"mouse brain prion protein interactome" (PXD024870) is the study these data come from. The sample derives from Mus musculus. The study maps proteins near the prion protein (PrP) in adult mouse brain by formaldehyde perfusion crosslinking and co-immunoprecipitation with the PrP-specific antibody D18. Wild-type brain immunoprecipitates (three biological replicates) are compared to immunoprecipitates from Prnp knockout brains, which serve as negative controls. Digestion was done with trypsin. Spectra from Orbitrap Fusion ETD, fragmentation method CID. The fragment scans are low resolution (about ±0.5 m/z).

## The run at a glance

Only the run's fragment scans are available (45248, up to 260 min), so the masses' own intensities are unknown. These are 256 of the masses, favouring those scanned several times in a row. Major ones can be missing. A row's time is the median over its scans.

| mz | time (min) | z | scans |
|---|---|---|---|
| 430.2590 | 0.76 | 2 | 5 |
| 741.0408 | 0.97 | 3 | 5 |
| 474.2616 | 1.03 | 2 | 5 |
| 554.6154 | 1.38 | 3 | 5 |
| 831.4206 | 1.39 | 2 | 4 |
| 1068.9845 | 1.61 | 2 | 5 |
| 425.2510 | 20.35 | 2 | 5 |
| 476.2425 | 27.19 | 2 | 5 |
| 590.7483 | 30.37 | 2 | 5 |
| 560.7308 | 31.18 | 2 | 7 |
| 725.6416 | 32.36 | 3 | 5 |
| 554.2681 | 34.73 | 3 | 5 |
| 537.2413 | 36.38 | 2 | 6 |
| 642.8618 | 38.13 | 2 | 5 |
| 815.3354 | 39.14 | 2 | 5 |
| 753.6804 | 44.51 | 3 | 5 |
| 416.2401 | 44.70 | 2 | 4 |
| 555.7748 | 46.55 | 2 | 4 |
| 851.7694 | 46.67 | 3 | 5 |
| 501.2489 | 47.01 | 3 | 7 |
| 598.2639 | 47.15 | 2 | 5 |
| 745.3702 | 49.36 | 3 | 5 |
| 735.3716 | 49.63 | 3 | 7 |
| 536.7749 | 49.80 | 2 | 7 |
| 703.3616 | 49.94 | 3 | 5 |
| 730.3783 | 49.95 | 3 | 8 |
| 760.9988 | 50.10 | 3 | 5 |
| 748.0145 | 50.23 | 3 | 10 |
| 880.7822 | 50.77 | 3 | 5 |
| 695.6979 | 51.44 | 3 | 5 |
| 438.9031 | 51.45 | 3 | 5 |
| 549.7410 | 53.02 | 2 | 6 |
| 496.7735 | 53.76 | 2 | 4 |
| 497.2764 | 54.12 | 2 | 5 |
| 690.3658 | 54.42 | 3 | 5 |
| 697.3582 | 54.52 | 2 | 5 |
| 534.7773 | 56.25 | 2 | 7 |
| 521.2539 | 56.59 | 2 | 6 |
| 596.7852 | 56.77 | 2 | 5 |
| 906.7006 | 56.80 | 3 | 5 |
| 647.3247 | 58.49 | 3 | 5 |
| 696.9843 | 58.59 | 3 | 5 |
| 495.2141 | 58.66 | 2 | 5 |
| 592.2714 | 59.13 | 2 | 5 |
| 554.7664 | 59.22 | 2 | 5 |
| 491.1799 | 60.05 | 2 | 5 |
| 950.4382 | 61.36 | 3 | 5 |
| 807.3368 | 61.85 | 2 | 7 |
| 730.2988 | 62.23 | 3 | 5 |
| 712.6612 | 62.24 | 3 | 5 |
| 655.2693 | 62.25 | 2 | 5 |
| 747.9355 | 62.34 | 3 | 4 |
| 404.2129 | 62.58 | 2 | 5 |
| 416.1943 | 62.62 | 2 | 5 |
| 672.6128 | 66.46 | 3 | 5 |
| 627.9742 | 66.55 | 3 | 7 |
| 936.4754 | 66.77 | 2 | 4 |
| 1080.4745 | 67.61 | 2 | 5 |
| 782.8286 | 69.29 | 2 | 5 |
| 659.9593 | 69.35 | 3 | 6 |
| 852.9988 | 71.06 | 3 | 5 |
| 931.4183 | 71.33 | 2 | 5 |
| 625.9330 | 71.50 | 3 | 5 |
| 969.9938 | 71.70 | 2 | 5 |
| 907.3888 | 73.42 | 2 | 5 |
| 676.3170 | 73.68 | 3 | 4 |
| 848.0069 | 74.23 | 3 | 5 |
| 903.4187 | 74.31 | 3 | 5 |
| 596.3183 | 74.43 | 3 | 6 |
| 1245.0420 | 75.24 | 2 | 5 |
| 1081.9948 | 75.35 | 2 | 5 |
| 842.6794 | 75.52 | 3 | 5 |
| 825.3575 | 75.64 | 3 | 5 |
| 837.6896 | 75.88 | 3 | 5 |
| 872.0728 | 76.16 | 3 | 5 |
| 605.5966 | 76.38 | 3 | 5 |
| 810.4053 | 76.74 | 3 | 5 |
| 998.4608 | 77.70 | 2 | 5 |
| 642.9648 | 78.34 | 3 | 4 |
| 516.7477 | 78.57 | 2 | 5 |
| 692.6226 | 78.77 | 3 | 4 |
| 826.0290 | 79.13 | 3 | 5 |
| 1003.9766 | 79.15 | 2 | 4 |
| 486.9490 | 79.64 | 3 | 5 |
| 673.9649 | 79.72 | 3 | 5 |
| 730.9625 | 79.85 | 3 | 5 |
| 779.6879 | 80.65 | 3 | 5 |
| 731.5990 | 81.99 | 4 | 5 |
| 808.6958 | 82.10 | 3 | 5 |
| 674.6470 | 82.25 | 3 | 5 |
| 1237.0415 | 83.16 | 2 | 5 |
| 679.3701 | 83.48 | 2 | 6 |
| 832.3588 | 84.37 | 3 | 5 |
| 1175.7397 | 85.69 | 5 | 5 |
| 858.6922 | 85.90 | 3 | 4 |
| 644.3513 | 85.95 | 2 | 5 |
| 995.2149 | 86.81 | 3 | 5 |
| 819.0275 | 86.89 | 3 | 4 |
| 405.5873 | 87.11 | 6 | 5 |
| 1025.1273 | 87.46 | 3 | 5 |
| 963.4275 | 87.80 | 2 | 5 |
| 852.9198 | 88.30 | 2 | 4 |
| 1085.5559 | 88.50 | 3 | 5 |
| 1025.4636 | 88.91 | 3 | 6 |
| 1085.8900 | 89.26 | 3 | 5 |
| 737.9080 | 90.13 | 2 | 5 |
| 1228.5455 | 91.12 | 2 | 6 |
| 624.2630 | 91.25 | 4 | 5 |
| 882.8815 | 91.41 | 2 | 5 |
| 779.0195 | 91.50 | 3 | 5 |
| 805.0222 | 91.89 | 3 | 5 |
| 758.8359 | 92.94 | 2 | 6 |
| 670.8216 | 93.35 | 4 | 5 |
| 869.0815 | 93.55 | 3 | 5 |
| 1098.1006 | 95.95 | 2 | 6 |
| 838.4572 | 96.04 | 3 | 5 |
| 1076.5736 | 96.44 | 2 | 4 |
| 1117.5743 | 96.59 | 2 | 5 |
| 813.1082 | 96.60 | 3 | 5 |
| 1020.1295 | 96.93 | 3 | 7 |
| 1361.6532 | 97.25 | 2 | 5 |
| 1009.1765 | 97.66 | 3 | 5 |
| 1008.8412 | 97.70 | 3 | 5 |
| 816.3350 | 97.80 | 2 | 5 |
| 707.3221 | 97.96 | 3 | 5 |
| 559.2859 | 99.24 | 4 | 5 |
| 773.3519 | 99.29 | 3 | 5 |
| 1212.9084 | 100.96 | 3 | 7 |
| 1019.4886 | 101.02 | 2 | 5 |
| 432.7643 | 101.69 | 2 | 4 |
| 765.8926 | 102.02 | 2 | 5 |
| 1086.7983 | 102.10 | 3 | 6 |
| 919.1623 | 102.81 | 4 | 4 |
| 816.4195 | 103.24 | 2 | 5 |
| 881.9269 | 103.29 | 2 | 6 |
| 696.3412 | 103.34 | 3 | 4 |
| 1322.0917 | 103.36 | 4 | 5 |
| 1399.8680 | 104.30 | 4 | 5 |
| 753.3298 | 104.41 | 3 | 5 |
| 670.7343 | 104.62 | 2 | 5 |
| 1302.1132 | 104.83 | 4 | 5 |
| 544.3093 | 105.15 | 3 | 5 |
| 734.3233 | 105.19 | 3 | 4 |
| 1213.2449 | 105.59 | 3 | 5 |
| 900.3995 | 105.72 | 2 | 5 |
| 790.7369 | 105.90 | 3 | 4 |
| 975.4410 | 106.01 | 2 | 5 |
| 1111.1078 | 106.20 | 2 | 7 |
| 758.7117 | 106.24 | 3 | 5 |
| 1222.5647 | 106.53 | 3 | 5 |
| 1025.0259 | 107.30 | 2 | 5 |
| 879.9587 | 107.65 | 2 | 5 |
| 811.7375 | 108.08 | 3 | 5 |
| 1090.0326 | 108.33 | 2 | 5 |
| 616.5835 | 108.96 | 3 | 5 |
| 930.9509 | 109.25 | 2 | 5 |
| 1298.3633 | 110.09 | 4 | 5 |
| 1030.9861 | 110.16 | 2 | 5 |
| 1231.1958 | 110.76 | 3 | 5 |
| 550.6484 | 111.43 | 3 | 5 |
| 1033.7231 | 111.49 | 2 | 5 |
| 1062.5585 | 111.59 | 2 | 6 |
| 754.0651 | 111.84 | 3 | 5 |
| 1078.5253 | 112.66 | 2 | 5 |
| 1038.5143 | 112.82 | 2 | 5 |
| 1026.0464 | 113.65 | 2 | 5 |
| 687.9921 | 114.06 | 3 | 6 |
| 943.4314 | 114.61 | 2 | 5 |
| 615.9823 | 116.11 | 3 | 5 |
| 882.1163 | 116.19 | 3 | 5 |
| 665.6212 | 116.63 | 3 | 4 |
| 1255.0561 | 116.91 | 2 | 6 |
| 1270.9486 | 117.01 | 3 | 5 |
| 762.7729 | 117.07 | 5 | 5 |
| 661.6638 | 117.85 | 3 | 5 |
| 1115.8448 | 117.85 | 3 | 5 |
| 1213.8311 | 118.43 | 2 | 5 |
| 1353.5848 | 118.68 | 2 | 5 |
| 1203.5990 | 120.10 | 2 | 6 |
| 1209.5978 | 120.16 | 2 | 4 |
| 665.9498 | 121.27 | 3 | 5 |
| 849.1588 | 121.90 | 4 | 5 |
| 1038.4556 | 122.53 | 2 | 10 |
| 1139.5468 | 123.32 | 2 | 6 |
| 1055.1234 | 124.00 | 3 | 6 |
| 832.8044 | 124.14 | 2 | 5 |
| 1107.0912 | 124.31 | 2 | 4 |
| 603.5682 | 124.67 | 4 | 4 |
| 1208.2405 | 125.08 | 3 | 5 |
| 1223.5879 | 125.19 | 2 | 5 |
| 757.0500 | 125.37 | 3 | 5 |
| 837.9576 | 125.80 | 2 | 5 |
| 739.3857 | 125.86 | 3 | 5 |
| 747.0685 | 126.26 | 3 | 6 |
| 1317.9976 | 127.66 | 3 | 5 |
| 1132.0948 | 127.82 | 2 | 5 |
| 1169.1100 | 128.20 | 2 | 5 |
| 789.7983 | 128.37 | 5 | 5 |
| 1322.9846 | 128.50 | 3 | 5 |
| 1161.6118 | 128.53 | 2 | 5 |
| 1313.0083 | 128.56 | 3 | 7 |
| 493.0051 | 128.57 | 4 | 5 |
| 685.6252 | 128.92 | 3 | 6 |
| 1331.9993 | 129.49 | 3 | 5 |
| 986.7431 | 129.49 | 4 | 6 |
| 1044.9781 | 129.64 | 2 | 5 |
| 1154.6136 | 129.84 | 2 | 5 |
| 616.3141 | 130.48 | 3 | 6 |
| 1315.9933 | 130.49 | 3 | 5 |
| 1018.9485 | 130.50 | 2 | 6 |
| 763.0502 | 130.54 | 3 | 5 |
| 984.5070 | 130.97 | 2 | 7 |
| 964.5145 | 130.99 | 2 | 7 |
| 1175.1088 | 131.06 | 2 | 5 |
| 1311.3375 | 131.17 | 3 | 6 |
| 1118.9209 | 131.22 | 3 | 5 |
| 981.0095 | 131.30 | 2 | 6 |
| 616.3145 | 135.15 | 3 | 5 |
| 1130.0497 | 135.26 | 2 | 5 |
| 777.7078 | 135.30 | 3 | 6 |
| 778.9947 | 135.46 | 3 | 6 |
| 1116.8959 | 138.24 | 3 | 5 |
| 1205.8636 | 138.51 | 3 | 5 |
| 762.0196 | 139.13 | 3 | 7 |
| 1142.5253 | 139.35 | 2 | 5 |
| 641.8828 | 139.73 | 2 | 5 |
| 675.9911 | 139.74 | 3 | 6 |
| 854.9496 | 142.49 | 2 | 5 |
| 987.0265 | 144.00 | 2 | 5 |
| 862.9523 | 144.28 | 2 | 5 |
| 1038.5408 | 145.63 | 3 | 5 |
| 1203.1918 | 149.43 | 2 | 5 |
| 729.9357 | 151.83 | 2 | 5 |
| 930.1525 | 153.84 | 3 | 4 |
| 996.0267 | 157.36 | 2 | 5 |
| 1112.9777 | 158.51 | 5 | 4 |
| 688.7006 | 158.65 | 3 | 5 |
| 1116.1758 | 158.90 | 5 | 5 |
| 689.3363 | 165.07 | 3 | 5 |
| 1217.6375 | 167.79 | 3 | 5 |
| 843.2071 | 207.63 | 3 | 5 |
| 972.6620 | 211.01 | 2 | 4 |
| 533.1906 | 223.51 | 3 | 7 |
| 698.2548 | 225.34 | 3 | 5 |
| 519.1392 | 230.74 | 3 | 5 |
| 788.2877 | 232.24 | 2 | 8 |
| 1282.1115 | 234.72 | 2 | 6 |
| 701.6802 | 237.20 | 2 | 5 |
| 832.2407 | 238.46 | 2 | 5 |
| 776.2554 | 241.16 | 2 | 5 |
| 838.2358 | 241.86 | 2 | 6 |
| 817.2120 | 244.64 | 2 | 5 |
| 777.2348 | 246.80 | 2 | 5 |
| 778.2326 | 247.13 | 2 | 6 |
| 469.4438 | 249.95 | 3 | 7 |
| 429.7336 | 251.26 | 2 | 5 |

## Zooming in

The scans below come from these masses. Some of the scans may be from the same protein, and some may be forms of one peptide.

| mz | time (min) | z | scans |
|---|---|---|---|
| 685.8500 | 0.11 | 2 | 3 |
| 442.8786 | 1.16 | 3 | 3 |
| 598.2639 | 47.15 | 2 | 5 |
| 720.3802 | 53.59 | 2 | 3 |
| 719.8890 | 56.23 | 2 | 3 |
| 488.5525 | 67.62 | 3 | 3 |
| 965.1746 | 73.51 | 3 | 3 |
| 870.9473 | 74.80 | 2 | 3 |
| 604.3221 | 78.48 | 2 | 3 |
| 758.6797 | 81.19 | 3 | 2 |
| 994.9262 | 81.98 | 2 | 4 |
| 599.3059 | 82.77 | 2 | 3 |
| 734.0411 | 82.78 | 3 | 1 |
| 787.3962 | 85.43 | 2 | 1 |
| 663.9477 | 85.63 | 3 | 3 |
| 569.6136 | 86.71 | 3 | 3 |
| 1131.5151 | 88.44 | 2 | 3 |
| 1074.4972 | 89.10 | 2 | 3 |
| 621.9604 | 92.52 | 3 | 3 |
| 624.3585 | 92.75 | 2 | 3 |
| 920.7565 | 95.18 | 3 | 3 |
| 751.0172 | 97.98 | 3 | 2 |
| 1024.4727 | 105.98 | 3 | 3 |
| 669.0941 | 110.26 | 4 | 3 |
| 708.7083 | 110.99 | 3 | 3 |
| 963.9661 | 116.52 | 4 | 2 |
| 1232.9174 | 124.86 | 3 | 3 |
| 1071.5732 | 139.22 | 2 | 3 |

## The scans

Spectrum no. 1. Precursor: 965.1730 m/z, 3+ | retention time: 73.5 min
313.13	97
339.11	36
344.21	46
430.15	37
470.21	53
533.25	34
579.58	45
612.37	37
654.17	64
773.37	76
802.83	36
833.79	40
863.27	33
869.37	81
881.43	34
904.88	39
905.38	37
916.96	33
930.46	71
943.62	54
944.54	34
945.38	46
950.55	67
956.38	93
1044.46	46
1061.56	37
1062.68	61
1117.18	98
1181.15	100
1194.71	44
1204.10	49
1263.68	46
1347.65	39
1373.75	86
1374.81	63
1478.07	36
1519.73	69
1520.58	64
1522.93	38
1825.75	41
Possible peptides:
1) TPALSPQRPLTTQQPQSGTLKEPDSSK picked at isotope +1 | fair
2) TPALSPQRPLTTQ(deam)QPQSGTLKEPDSSK | speculative
What each peak is under the best match: b5+ = 470.21 | y5+ = 533.25 | b18++ = 945.38 | y10+ or b10+ = 1061.56 | b12+ = 1263.68 | y25++ = 1347.65 | y13+ or b26++ = 1373.75 | b14+ = 1519.73 | b14+ M+1 = 1520.58

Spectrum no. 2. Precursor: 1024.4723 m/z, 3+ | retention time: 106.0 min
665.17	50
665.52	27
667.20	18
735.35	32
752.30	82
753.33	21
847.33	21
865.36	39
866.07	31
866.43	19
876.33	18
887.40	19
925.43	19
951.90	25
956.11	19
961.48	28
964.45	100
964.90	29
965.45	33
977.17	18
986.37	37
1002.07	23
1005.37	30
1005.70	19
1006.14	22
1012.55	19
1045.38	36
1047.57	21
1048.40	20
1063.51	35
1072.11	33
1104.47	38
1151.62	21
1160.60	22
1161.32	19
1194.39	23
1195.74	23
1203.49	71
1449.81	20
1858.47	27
Possible peptides:
1) TLYDAELSQMQ(deam)SHISDTSVVLSM(ox)DNNR | tentative
2) TLYDAELSQ(deam)MQSHISDTSVVLSM(ox)DNNR | speculative
What each peak is under the best match: y5+ = 665.17 | y6+ = 752.30 | y7-H2O+ = 847.33 | y7+ = 865.36 | y16-NH3++ or y16-H2O++ = 887.40 | b17++ = 961.48 | y8+ = 964.45 | b18++ = 1005.37 | y9+ = 1063.51 | b20++ = 1104.47 | b21-H2O++ = 1151.62 | b21++ = 1160.60

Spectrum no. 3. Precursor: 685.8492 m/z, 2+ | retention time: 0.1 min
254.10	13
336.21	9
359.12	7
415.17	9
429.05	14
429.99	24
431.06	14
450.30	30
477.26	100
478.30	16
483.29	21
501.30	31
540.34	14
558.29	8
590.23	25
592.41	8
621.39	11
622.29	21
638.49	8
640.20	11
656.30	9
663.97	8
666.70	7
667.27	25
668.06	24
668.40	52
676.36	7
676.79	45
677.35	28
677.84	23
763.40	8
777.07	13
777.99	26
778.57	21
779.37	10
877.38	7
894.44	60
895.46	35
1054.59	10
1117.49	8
Possible peptides:
1) RPKPGGWN(deam)TGGSR | tentative
What each peak is: b2+ = 254.10 | y4-NH3+ = 359.12 | y5+ = 477.26 | y5+ M+1 = 478.30 | precursor-H2O++ = 676.79 | b8-NH3+ = 877.38 | b8+ = 894.44 | b8+ M+1 = 895.46 | y11+ = 1117.49

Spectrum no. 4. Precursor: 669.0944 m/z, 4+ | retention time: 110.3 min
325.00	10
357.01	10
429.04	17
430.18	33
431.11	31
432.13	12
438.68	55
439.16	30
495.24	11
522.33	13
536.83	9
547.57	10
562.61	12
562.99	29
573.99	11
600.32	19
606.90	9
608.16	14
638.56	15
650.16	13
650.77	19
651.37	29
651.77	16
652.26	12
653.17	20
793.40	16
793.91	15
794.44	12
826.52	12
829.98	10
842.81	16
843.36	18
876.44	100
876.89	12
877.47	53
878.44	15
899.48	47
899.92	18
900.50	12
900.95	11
Possible peptides:
1) TRPAQDLVDHEWHVLPQESIFR | tentative
What each peak is: y7++ = 438.68 | y4+ = 522.33 | y5+ = 651.37 | b13++ = 793.40 | b14++ = 842.81 | y7+ = 876.44 | b15++ = 899.48

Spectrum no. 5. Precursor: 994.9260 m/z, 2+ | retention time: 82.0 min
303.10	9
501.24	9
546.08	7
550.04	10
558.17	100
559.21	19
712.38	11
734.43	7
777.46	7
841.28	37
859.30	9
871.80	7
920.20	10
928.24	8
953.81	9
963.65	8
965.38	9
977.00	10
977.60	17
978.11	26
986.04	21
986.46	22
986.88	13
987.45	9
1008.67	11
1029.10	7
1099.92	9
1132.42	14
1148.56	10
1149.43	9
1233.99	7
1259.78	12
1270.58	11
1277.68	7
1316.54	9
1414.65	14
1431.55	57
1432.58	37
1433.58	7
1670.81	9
Possible peptides:
1) YRDNYEGYAPSDGYYR | firm
What each peak is: b2-NH3+ = 303.10 | y3+ = 501.24 | y9++ = 546.08 | y4+ = 558.17 | y4+ M+1 = 559.21 | b5+ = 712.38 | b6+ = 841.28 | precursor-H2O++ = 986.04 | b9+ = 1132.42 | y10+ = 1148.56 | y11+ = 1277.68 | b11+ = 1316.54 | b12+ = 1431.55 | b12+ M+1 = 1432.58

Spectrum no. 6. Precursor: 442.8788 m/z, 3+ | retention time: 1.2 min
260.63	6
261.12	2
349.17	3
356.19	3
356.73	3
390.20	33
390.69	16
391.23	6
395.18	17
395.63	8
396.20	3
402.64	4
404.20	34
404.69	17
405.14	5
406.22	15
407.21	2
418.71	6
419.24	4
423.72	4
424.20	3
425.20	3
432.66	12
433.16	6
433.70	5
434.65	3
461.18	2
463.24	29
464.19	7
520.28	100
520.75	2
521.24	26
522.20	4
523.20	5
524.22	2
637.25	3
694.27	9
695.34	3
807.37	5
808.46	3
Possible peptides:
1) YGEIGSSDEITR | speculative
2) QFEHQHSATGGK | speculative
What each peak is under the best match: y7-H2O++ = 395.18 | y7++ = 404.20 | y8++ = 432.66 | b4+ = 463.24 | b4+ M+1 = 464.19 | b5+ = 520.28 | b7+ = 694.27 | b7+ M+1 = 695.34 | y7+ = 807.37 | y7+ M+1 = 808.46

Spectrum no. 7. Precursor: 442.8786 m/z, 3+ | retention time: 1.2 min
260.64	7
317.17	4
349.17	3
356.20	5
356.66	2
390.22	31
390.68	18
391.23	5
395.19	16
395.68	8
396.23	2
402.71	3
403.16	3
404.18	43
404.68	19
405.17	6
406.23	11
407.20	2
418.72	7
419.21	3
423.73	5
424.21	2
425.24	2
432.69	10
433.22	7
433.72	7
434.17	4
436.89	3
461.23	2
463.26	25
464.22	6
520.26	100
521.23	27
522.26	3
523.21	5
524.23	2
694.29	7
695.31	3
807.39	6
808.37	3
Possible peptides:
1) YGEIGSSDEITR | speculative
What each peak is: y7-H2O++ = 395.19 | y7++ = 404.18 | y8++ = 432.69 | b4+ = 463.26 | b4+ M+1 = 464.22 | b5+ = 520.26 | b5+ M+1 = 521.23 | b7+ = 694.29 | b7+ M+1 = 695.31 | y7+ = 807.39 | y7+ M+1 = 808.37

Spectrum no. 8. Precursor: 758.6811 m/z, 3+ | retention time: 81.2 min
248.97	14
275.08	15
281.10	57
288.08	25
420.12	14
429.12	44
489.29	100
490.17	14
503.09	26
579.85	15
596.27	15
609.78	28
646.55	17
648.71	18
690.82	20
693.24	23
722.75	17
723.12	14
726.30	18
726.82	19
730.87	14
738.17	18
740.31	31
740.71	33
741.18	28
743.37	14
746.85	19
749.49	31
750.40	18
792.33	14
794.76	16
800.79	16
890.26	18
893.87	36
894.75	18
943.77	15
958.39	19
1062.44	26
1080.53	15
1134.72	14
Possible peptides:
1) LNMHMNVQN(deam)GKWESDPSGTK | fair
What each peak is: b4++ = 248.97 | y3-NH3+ = 288.08 | y5+ = 489.29 | y5+ M+1 = 490.17 | y11++ or b15+++ = 596.27 | b13++ = 792.33 | y16++ = 890.26 | b15++ = 893.87 | y17++ = 958.39 | y10+ = 1134.72

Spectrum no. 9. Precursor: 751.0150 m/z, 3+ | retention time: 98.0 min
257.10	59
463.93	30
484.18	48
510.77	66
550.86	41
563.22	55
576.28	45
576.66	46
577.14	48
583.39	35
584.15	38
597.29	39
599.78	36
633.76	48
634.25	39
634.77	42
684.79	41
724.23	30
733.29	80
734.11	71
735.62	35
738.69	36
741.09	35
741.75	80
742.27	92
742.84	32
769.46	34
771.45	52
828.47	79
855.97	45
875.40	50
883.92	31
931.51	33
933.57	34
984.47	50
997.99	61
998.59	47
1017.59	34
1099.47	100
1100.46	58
Possible peptides: no peptide assigned

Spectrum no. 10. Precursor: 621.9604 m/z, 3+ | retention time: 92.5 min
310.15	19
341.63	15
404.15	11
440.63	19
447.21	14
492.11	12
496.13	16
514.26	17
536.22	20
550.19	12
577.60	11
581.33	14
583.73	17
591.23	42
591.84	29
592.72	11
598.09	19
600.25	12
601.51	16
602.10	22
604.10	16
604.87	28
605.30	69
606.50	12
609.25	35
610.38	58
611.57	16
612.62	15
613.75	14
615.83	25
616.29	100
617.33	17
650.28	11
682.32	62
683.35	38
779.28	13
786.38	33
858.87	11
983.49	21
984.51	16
Possible peptides: none found

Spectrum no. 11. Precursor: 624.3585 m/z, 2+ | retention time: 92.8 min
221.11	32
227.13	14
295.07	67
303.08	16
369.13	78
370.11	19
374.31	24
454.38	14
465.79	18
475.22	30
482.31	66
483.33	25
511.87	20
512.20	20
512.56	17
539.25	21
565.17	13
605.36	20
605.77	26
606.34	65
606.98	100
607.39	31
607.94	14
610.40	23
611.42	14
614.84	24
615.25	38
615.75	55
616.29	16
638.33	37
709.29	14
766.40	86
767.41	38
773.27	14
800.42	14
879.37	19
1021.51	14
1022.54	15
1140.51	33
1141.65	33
Possible peptides:
1) LIAALGAYTAQR | firm
What each peak is: b2+ = 227.13 | y2+ = 303.08 | b4+ = 369.13 | b4+ M+1 = 370.11 | y3+ = 374.31 | a5+ = 454.38 | y4+ = 475.22 | b5+ = 482.31 | b5+ M+1 = 483.33 | b6+ = 539.25 | b7+ = 610.40 | precursor-H2O++ = 615.75 | y5+ = 638.33 | y6+ = 709.29 | y7+ = 766.40 | y7+ M+1 = 767.41 | y8+ = 879.37 | y10+ = 1021.51

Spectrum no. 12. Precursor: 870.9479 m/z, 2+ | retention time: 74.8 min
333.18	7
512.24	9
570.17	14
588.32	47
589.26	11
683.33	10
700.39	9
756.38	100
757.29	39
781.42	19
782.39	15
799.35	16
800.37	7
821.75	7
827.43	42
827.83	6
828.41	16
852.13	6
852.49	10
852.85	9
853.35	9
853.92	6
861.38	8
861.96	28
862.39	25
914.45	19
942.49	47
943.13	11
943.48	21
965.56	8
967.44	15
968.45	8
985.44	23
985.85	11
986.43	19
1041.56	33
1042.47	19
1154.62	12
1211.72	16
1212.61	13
Possible peptides:
1) QTAASAGLVDAPAPSAASR | good
What each peak is: y3+ = 333.18 | b6-H2O+ = 512.24 | b7-NH3+ = 570.17 | y6+ = 588.32 | y6+ M+1 = 589.26 | b8-NH3+ = 683.33 | b8+ = 700.39 | y8+ = 756.38 | y8+ M+1 = 757.29 | b9-H2O+ = 781.42 | b9+ = 799.35 | b9+ M+1 = 800.37 | y9+ = 827.43 | precursor-H2O++ = 861.96 | b10+ = 914.45 | y10+ = 942.49 | b11-H2O+ = 967.44 | b11+ = 985.44 | y11+ = 1041.56 | y11+ M+1 = 1042.47 | y12+ = 1154.62 | y13+ = 1211.72 | y13+ M+1 = 1212.61

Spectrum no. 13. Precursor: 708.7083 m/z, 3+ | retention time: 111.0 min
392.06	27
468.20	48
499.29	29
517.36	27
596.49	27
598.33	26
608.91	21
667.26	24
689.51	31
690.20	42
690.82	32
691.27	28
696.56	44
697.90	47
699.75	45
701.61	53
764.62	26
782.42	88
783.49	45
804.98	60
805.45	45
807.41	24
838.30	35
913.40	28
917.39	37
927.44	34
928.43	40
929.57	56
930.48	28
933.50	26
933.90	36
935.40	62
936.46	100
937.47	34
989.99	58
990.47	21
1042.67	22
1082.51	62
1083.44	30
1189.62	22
Possible peptides:
1) RTVAAPSVFIFPPSDEQLK plus a sodium ion in place of a proton (+21.982 Da), site not determined | good
What each peak is: b8++ = 392.06 | y8++ = 468.20 | b5+ = 499.29 | y10++ = 598.33 | b8+ = 782.42 | b8+ M+1 = 783.49 | y7+ = 838.30 | b9+ = 929.57 | b9+ M+1 = 930.48 | y17++ = 933.90 | y8+ = 935.40 | b18++ = 989.99 | b10+ = 1042.67 | y9+ = 1082.51 | y9+ M+1 = 1083.44 | b11+ = 1189.62

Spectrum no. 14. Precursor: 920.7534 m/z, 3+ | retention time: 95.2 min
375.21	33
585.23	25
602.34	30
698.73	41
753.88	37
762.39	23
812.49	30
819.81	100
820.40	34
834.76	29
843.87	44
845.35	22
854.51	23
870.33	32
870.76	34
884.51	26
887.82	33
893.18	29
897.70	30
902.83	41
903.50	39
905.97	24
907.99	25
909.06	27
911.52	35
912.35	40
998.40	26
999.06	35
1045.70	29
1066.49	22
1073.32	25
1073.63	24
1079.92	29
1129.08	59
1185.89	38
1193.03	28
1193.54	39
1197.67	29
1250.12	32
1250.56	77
Possible peptides:
1) YPNQVYYRPVDQYSNQNNFVHD | good
What each peak is: b3+ = 375.21 | b5-NH3+ = 585.23 | b5+ = 602.34 | b11++ = 698.73 | b12++ = 762.39 | b13++ = 843.87 | b14++ = 887.82 | y15-H2O++ = 907.99 | y16++ = 998.40 | b8-H2O+ = 1066.49 | y17++ = 1079.92 | y19++ = 1193.54 | y20++ = 1250.56

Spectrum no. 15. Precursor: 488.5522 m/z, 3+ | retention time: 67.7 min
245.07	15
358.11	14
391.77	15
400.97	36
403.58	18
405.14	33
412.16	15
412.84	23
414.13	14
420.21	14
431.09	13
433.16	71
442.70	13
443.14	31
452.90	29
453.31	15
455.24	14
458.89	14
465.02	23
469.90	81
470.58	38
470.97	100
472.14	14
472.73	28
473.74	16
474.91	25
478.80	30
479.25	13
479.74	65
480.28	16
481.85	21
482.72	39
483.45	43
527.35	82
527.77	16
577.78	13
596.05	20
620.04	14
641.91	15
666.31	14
Possible peptides: unassigned

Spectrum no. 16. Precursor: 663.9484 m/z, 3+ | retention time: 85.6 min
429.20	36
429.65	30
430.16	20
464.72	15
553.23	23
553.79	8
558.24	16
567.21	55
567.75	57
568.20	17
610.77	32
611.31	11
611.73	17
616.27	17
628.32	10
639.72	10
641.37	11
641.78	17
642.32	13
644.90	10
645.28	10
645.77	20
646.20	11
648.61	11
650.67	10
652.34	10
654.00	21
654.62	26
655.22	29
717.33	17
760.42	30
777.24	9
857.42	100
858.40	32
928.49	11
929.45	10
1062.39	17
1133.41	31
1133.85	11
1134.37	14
Possible peptides:
1) YRDN(deam)YEGYAPSDGYYR | fair
What each peak is: y7++ = 429.20 | y8++ = 464.72 | y4+ = 558.24 | b9++ = 567.21 | y11++ = 639.72 | y5-H2O+ = 655.22 | y6+ = 760.42 | y7+ = 857.42 | y7+ M+1 = 858.40 | y8+ = 928.49 | b8+ = 1062.39 | b9+ = 1133.41

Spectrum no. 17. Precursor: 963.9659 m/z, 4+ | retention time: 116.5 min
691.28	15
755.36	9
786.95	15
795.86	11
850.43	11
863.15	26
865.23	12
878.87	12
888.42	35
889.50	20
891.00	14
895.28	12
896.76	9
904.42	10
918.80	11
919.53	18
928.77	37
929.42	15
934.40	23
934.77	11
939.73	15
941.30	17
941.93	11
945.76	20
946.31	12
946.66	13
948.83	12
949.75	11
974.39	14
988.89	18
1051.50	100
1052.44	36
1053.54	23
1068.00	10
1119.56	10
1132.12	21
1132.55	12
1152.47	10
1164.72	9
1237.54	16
Possible peptides:
1) RYGHGVSEEDKGFGPIFEEQPINTIYPEESLEGK picked at isotope +1 | fair
2) RYGHGVSEEDKGFGPIFEEQPIN(deam)TIYPEESLEGK | speculative
3) RYGHGVSEEDKGFGPIFEEQ(deam)PINTIYPEESLEGK | speculative
What each peak is under the best match: y8+ = 888.42 | y8+ M+1 = 889.50 | y9+ = 1051.50 | y9+ M+1 = 1052.44 | b19++ = 1068.00 | b20++ = 1132.12 | y10+ = 1164.72

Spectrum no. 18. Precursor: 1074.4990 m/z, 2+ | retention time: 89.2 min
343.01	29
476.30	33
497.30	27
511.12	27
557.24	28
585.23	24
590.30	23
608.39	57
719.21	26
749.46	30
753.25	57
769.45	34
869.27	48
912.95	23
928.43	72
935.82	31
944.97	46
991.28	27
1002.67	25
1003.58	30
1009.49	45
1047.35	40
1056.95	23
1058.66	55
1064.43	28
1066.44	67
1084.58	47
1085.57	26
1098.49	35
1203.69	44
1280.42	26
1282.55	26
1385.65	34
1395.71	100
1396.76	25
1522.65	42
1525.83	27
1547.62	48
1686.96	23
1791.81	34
Possible peptides:
1) YPNQVYYRPVDQYSNQN | tentative
What each peak is: b5-NH3+ = 585.23 | y6+ = 753.25 | b7+ = 928.43 | y9+ = 1064.43 | b8+ = 1084.58 | b8+ M+1 = 1085.57 | b11+ = 1395.71 | b11+ M+1 = 1396.76 | b13+ = 1686.96

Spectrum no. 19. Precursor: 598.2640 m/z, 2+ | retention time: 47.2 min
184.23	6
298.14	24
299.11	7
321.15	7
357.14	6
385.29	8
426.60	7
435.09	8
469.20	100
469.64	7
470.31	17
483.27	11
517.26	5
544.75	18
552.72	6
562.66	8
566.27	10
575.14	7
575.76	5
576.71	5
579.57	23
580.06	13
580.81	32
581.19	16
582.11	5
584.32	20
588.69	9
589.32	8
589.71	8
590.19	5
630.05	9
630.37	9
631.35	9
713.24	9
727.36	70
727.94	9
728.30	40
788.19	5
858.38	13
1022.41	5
Possible peptides:
1) YYREN(deam)MYR | firm
What each peak is: y2-NH3+ = 321.15 | y5++ = 357.14 | y3+ = 469.20 | b3+ = 483.27 | y4-H2O+ = 566.27 | y4+ = 584.32 | precursor-H2O++ = 589.32 | y5+ = 713.24 | b5+ = 727.36 | b6+ = 858.38

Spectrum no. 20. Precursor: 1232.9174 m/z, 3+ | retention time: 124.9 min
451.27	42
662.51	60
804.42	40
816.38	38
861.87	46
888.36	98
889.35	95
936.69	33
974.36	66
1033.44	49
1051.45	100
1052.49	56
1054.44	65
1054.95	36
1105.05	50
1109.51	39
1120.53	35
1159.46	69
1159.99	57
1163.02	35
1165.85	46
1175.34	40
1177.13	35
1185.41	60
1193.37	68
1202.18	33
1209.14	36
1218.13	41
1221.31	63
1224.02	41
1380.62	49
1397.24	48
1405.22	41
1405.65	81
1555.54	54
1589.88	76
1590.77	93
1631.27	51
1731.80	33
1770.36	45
Possible peptides:
1) YGHGVSEEDKGFGPIFEEQPIN(deam)TIYPEESLEGK | speculative
2) YGHGVSEEDKGFGPIFEEQPINTIYPEESLEGK picked at isotope +1 | speculative
3) YGHGVSEEDKGFGPIFEEQ(deam)PINTIYPEESLEGK | speculative
What each peak is under the best match: y6+ = 662.51 | y8+ = 888.36 | b9+ = 974.36 | y9+ = 1051.45 | y9+ M+1 = 1052.49 | b19++ = 1054.44 | b11+ = 1159.46 | y12+ = 1380.62 | b25++ = 1405.22 | y14+ = 1590.77

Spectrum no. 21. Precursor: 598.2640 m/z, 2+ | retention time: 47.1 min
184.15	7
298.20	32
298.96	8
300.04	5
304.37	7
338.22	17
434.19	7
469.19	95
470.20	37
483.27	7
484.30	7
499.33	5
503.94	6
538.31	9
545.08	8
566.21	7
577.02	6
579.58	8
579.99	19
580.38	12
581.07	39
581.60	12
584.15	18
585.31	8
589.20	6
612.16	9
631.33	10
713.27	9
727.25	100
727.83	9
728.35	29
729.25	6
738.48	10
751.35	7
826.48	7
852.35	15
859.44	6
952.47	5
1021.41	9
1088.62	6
Same precursor as scan 19 and at about the same time. Shared peaks include that scan's b3+, b5+, y3+, y4+ and y5+.
Possible peptides:
1) YYREN(deam)MYR | firm
What each peak is: y2+ = 338.22 | y3+ = 469.19 | y3+ M+1 = 470.20 | b3+ = 483.27 | y4-H2O+ = 566.21 | y4+ = 584.15 | y4+ M+1 = 585.31 | precursor-H2O++ = 589.20 | b4+ = 612.16 | y5+ = 713.27 | b5+ = 727.25 | y6-NH3+ = 852.35 | b7+ = 1021.41

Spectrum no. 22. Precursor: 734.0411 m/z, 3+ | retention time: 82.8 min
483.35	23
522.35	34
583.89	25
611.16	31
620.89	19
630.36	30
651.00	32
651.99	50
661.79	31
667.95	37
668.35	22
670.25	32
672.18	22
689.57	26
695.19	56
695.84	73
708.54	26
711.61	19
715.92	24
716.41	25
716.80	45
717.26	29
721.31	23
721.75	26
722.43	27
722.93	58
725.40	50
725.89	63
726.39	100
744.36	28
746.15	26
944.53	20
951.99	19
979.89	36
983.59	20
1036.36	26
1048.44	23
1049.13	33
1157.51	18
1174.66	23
Possible peptides:
1) DAAVM(ox)AFGSILEGPEPNQLKP | speculative
2) QQLLQQETQANTEIDAELK | speculative
What each peak is under the best match: y12++ = 667.95 | y13++ = 711.61 | b7+ = 722.43 | y9+ = 979.89

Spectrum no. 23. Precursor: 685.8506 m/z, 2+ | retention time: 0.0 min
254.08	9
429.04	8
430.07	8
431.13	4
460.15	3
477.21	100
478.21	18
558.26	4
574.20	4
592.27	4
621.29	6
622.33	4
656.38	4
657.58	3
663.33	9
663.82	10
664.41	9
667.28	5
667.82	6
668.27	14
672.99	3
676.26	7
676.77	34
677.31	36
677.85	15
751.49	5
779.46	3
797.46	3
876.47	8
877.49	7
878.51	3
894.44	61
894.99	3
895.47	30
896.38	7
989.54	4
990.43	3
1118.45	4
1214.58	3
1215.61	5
Possible peptides:
1) RPKPGGWN(deam)TGGSR | good
What each peak is: b2+ = 254.08 | y5-NH3+ = 460.15 | y5+ = 477.21 | y5+ M+1 = 478.21 | y6-H2O+ = 574.20 | y6+ = 592.27 | precursor-H2O++ = 677.31 | a7+ = 751.49 | b7+ = 779.46 | b8-H2O+ = 876.47 | b8+ = 894.44 | y10+ = 989.54 | y10+ M+1 = 990.43 | y12+ = 1214.58

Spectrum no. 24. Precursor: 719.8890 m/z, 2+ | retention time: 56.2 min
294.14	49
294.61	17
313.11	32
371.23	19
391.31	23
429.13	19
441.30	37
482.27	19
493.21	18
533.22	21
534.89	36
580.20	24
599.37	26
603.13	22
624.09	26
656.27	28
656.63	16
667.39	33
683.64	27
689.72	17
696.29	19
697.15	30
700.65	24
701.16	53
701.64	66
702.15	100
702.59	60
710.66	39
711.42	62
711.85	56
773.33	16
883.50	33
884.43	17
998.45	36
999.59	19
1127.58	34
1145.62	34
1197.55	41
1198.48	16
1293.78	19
Possible peptides:
1) KIAKDEGANAFFK | firm
What each peak is: y2+ = 294.14 | b3+ = 313.11 | y3+ or b4+ = 441.30 | y11++ = 599.37 | y12++ = 656.27 | b6-H2O+ = 667.39 | y6+ = 697.15 | precursor-H2O++ = 710.66 | precursor-NH3++ = 711.85 | y8+ = 883.50 | y8+ M+1 = 884.43 | y9+ = 998.45 | y9+ M+1 = 999.59 | b11-H2O+ = 1127.58 | b11+ = 1145.62 | y11+ = 1197.55 | y11+ M+1 = 1198.48

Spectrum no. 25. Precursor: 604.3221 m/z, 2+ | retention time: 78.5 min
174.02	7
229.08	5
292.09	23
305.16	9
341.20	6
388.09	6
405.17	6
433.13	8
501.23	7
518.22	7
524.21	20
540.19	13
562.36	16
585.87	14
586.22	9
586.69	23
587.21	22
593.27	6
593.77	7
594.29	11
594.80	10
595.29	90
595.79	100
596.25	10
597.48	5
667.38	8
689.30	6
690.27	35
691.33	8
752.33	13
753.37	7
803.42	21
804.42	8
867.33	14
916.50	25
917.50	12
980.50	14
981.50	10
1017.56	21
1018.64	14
Possible peptides:
1) KVLDDLTM(ox)TR | firm
What each peak is: b3+ = 341.20 | y3-H2O+ = 405.17 | y4+ = 524.21 | y9++ = 540.19 | precursor-H2O++ = 595.29 | b6-NH3+ = 667.38 | y6+ = 752.33 | y6+ M+1 = 753.37 | y7+ = 867.33 | y8+ = 980.50 | y8+ M+1 = 981.50

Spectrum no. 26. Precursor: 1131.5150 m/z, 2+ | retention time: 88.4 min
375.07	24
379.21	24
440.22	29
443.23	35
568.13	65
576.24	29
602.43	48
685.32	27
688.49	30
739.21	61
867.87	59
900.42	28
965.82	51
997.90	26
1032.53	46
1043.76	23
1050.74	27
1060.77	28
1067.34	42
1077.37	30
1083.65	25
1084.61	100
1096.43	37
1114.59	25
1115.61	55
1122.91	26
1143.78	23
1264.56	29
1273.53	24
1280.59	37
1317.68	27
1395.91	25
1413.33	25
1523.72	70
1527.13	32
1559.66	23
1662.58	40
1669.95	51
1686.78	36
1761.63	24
Possible peptides:
1) YPNQVYYRPVDQYSNQNN | good
What each peak is: y3+ or b3+ = 375.07 | y5+ = 576.24 | b5+ = 602.43 | y6+ = 739.21 | a7+ = 900.42 | b8+ = 1084.61 | b10+ = 1280.59 | b12+ = 1523.72 | b13+ = 1686.78

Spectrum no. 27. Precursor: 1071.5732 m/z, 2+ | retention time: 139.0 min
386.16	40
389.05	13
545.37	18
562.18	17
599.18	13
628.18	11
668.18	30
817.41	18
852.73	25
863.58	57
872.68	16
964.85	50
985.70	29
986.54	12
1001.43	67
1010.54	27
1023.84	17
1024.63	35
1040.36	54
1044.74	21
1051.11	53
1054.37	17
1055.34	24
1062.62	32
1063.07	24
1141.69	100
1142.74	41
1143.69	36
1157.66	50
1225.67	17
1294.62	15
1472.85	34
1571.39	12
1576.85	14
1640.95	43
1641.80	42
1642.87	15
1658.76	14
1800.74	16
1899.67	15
Possible peptides:
1) IGM(ox)AIPAM(ox)AIPPVIMNTLEK | firm
What each peak is: b6+ = 599.18 | y11++ = 628.18 | b8+ = 817.41 | b10+ = 1001.43 | y9+ = 1044.74 | precursor-H2O++ = 1062.62 | y10+ = 1141.69 | y10+ M+1 = 1142.74 | b13+ = 1294.62 | y13+ = 1472.85 | y15+ = 1640.95 | y15+ M+1 = 1641.80

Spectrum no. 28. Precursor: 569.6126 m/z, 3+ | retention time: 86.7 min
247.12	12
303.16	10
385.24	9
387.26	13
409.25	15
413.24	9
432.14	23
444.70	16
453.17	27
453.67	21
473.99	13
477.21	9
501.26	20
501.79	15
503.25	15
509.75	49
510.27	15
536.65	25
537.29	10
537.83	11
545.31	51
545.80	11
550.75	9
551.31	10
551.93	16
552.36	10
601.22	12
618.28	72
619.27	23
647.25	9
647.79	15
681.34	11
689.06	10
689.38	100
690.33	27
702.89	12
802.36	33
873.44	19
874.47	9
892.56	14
Possible peptides:
1) SGVEAMN(deam)KSLAAEWGR | tentative
What each peak is: b9++ = 453.17 | b10++ or y9++ = 509.75 | b11++ = 545.31 | y5-NH3+ = 601.22 | y5+ = 618.28 | y5+ M+1 = 619.27 | y6+ = 689.38 | y7+ = 802.36

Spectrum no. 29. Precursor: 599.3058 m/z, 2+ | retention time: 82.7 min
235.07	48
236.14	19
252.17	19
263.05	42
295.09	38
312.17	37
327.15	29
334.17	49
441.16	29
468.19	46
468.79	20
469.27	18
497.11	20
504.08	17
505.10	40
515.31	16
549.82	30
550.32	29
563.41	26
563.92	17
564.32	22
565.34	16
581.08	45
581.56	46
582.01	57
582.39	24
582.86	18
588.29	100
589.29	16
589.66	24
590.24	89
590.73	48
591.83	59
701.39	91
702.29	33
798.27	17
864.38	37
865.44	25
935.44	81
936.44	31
Possible peptides:
1) VYAYIFEHR | firm
What each peak is: a2+ = 235.07 | b2+ = 263.05 | y4++ or y2-NH3+ = 295.09 | y2+ = 312.17 | b3+ = 334.17 | y3+ = 441.16 | y7++ = 468.19 | b4+ = 497.11 | y8++ = 549.82 | y4+ = 588.29 | y4+ M+1 = 589.29 | precursor-H2O++ = 590.24 | y5+ = 701.39 | y5+ M+1 = 702.29 | y6+ = 864.38 | y6+ M+1 = 865.44 | y7+ = 935.44 | y7+ M+1 = 936.44

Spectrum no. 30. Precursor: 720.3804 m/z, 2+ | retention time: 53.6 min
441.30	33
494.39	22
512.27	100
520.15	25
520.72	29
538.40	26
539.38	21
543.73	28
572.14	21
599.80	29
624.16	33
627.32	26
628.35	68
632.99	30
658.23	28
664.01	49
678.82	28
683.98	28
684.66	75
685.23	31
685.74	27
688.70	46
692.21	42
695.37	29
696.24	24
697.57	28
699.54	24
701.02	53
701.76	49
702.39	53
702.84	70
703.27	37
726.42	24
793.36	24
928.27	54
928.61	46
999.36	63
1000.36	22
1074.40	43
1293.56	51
Possible peptides:
1) KIAKDEGAN(deam)AFFK | firm
What each peak is: b4+ or y3+ = 441.30 | y4+ = 512.27 | b5-H2O+ = 538.40 | y11++ = 599.80 | y5+ = 627.32 | b6+ = 685.23 | b9+ = 928.27 | y9+ = 999.36 | y9+ M+1 = 1000.36 | b12+ = 1293.56

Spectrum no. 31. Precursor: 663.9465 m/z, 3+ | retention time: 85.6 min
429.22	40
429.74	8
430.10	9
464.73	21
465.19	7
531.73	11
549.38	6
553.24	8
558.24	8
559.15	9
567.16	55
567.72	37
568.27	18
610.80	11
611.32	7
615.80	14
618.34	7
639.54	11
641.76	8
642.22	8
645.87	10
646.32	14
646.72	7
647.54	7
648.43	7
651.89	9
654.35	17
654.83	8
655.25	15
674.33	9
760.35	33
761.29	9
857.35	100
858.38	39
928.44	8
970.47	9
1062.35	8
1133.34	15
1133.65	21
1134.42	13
Possible peptides:
1) YRDN(deam)YEGYAPSDGYYR | fair
What each peak is: y7++ = 429.22 | y8++ = 464.73 | b8++ = 531.73 | y4+ = 558.24 | b9++ = 567.16 | b10++ = 615.80 | y11++ = 639.54 | y6+ = 760.35 | y6+ M+1 = 761.29 | y7+ = 857.35 | y7+ M+1 = 858.38 | y8+ = 928.44 | b8+ = 1062.35 | b9+ = 1133.65

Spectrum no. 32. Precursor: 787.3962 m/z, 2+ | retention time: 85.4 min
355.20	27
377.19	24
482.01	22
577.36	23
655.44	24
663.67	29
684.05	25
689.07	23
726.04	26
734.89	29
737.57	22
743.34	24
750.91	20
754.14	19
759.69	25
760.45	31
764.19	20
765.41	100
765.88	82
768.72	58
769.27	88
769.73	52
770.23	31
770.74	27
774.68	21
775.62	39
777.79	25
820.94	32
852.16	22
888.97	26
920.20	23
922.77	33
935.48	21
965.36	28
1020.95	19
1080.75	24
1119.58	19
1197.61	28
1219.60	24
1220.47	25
Possible peptides:
1) TPRPMTAELAEAMR | good
What each peak is: b3+ = 355.20 | y3+ = 377.19 | y5+ = 577.36 | b11+ = 1197.61 | y11+ = 1219.60

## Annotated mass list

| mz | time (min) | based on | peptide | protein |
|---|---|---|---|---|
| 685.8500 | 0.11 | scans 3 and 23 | RPKPGGWN(deam)TGGSR | Prnp |
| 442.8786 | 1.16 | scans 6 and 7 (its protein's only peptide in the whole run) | YGEIGSSDEITR (only a guess) | Dop1b, if the peptide is right (rests on one peptide) |
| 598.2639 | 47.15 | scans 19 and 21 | YYREN(deam)MYR | Prnp |
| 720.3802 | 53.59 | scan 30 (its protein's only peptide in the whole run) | KIAKDEGAN(deam)AFFK | Slc25a4 (rests on one peptide) |
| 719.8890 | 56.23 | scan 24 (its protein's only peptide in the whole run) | KIAKDEGANAFFK | Slc25a4 (rests on one peptide) |
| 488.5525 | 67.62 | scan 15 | no label | - |
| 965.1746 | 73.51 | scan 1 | TPALSPQRPLTTQQPQSGTLKEPDSSK picked at isotope +1 (uncertain) | Syn2, if the peptide is right |
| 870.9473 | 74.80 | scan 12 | QTAASAGLVDAPAPSAASR | Syn2 |
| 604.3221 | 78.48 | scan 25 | KVLDDLTM(ox)TR | - |
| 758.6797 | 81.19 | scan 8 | LNMHMNVQN(deam)GKWESDPSGTK (uncertain) | App, if the peptide is right |
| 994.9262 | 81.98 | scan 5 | YRDNYEGYAPSDGYYR | Sv2b |
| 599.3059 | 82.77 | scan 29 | VYAYIFEHR | Ache |
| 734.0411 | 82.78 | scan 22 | DAAVM(ox)AFGSILEGPEPNQLKP (only a guess) | Kpnb1, if the peptide is right |
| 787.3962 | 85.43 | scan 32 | TPRPMTAELAEAMR | Cntnap1 |
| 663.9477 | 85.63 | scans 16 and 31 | YRDN(deam)YEGYAPSDGYYR (uncertain) | Sv2b, if the peptide is right |
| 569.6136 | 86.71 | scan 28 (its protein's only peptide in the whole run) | SGVEAMN(deam)KSLAAEWGR (only a guess) | Decr1, if the peptide is right (rests on one peptide) |
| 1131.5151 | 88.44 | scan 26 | YPNQVYYRPVDQYSNQNN | Prnp |
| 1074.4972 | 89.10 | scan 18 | YPNQVYYRPVDQYSNQN (only a guess) | Prnp, if the peptide is right |
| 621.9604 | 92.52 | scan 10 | no label | - |
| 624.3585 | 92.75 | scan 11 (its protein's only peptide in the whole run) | LIAALGAYTAQR | Ptprn2 (rests on one peptide) |
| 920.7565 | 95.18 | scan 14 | YPNQVYYRPVDQYSNQNNFVHD | Prnp |
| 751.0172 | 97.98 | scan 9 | no label | - |
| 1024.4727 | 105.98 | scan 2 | TLYDAELSQMQ(deam)SHISDTSVVLSM(ox)DNNR (only a guess) | - |
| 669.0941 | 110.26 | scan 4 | TRPAQDLVDHEWHVLPQESIFR (uncertain) | Ache, if the peptide is right |
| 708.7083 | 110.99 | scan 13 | RTVAAPSVFIFPPSDEQLK with a sodium ion in place of a proton (+21.982 Da) (unlocalised) | Anti-lox-1 15C4 light chain (A0A097PUG4) |
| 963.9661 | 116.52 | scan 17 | RYGHGVSEEDKGFGPIFEEQPINTIYPEESLEGK picked at isotope +1 (modification uncertain) | Cntn1 |
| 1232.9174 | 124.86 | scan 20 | YGHGVSEEDKGFGPIFEEQPIN(deam)TIYPEESLEGK (only a guess) | Cntn1, if the peptide is right |
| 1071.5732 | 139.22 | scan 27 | IGM(ox)AIPAM(ox)AIPPVIMNTLEK | Sfxn3 |

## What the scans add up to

- Scans 14, 19, 21, 23 and 26: 4 peptides of Major prion protein (Prnp, P04925). These scans cover residues 25-37 and 148-177 of its 254 residues. Scans 3 and 18 may belong here too.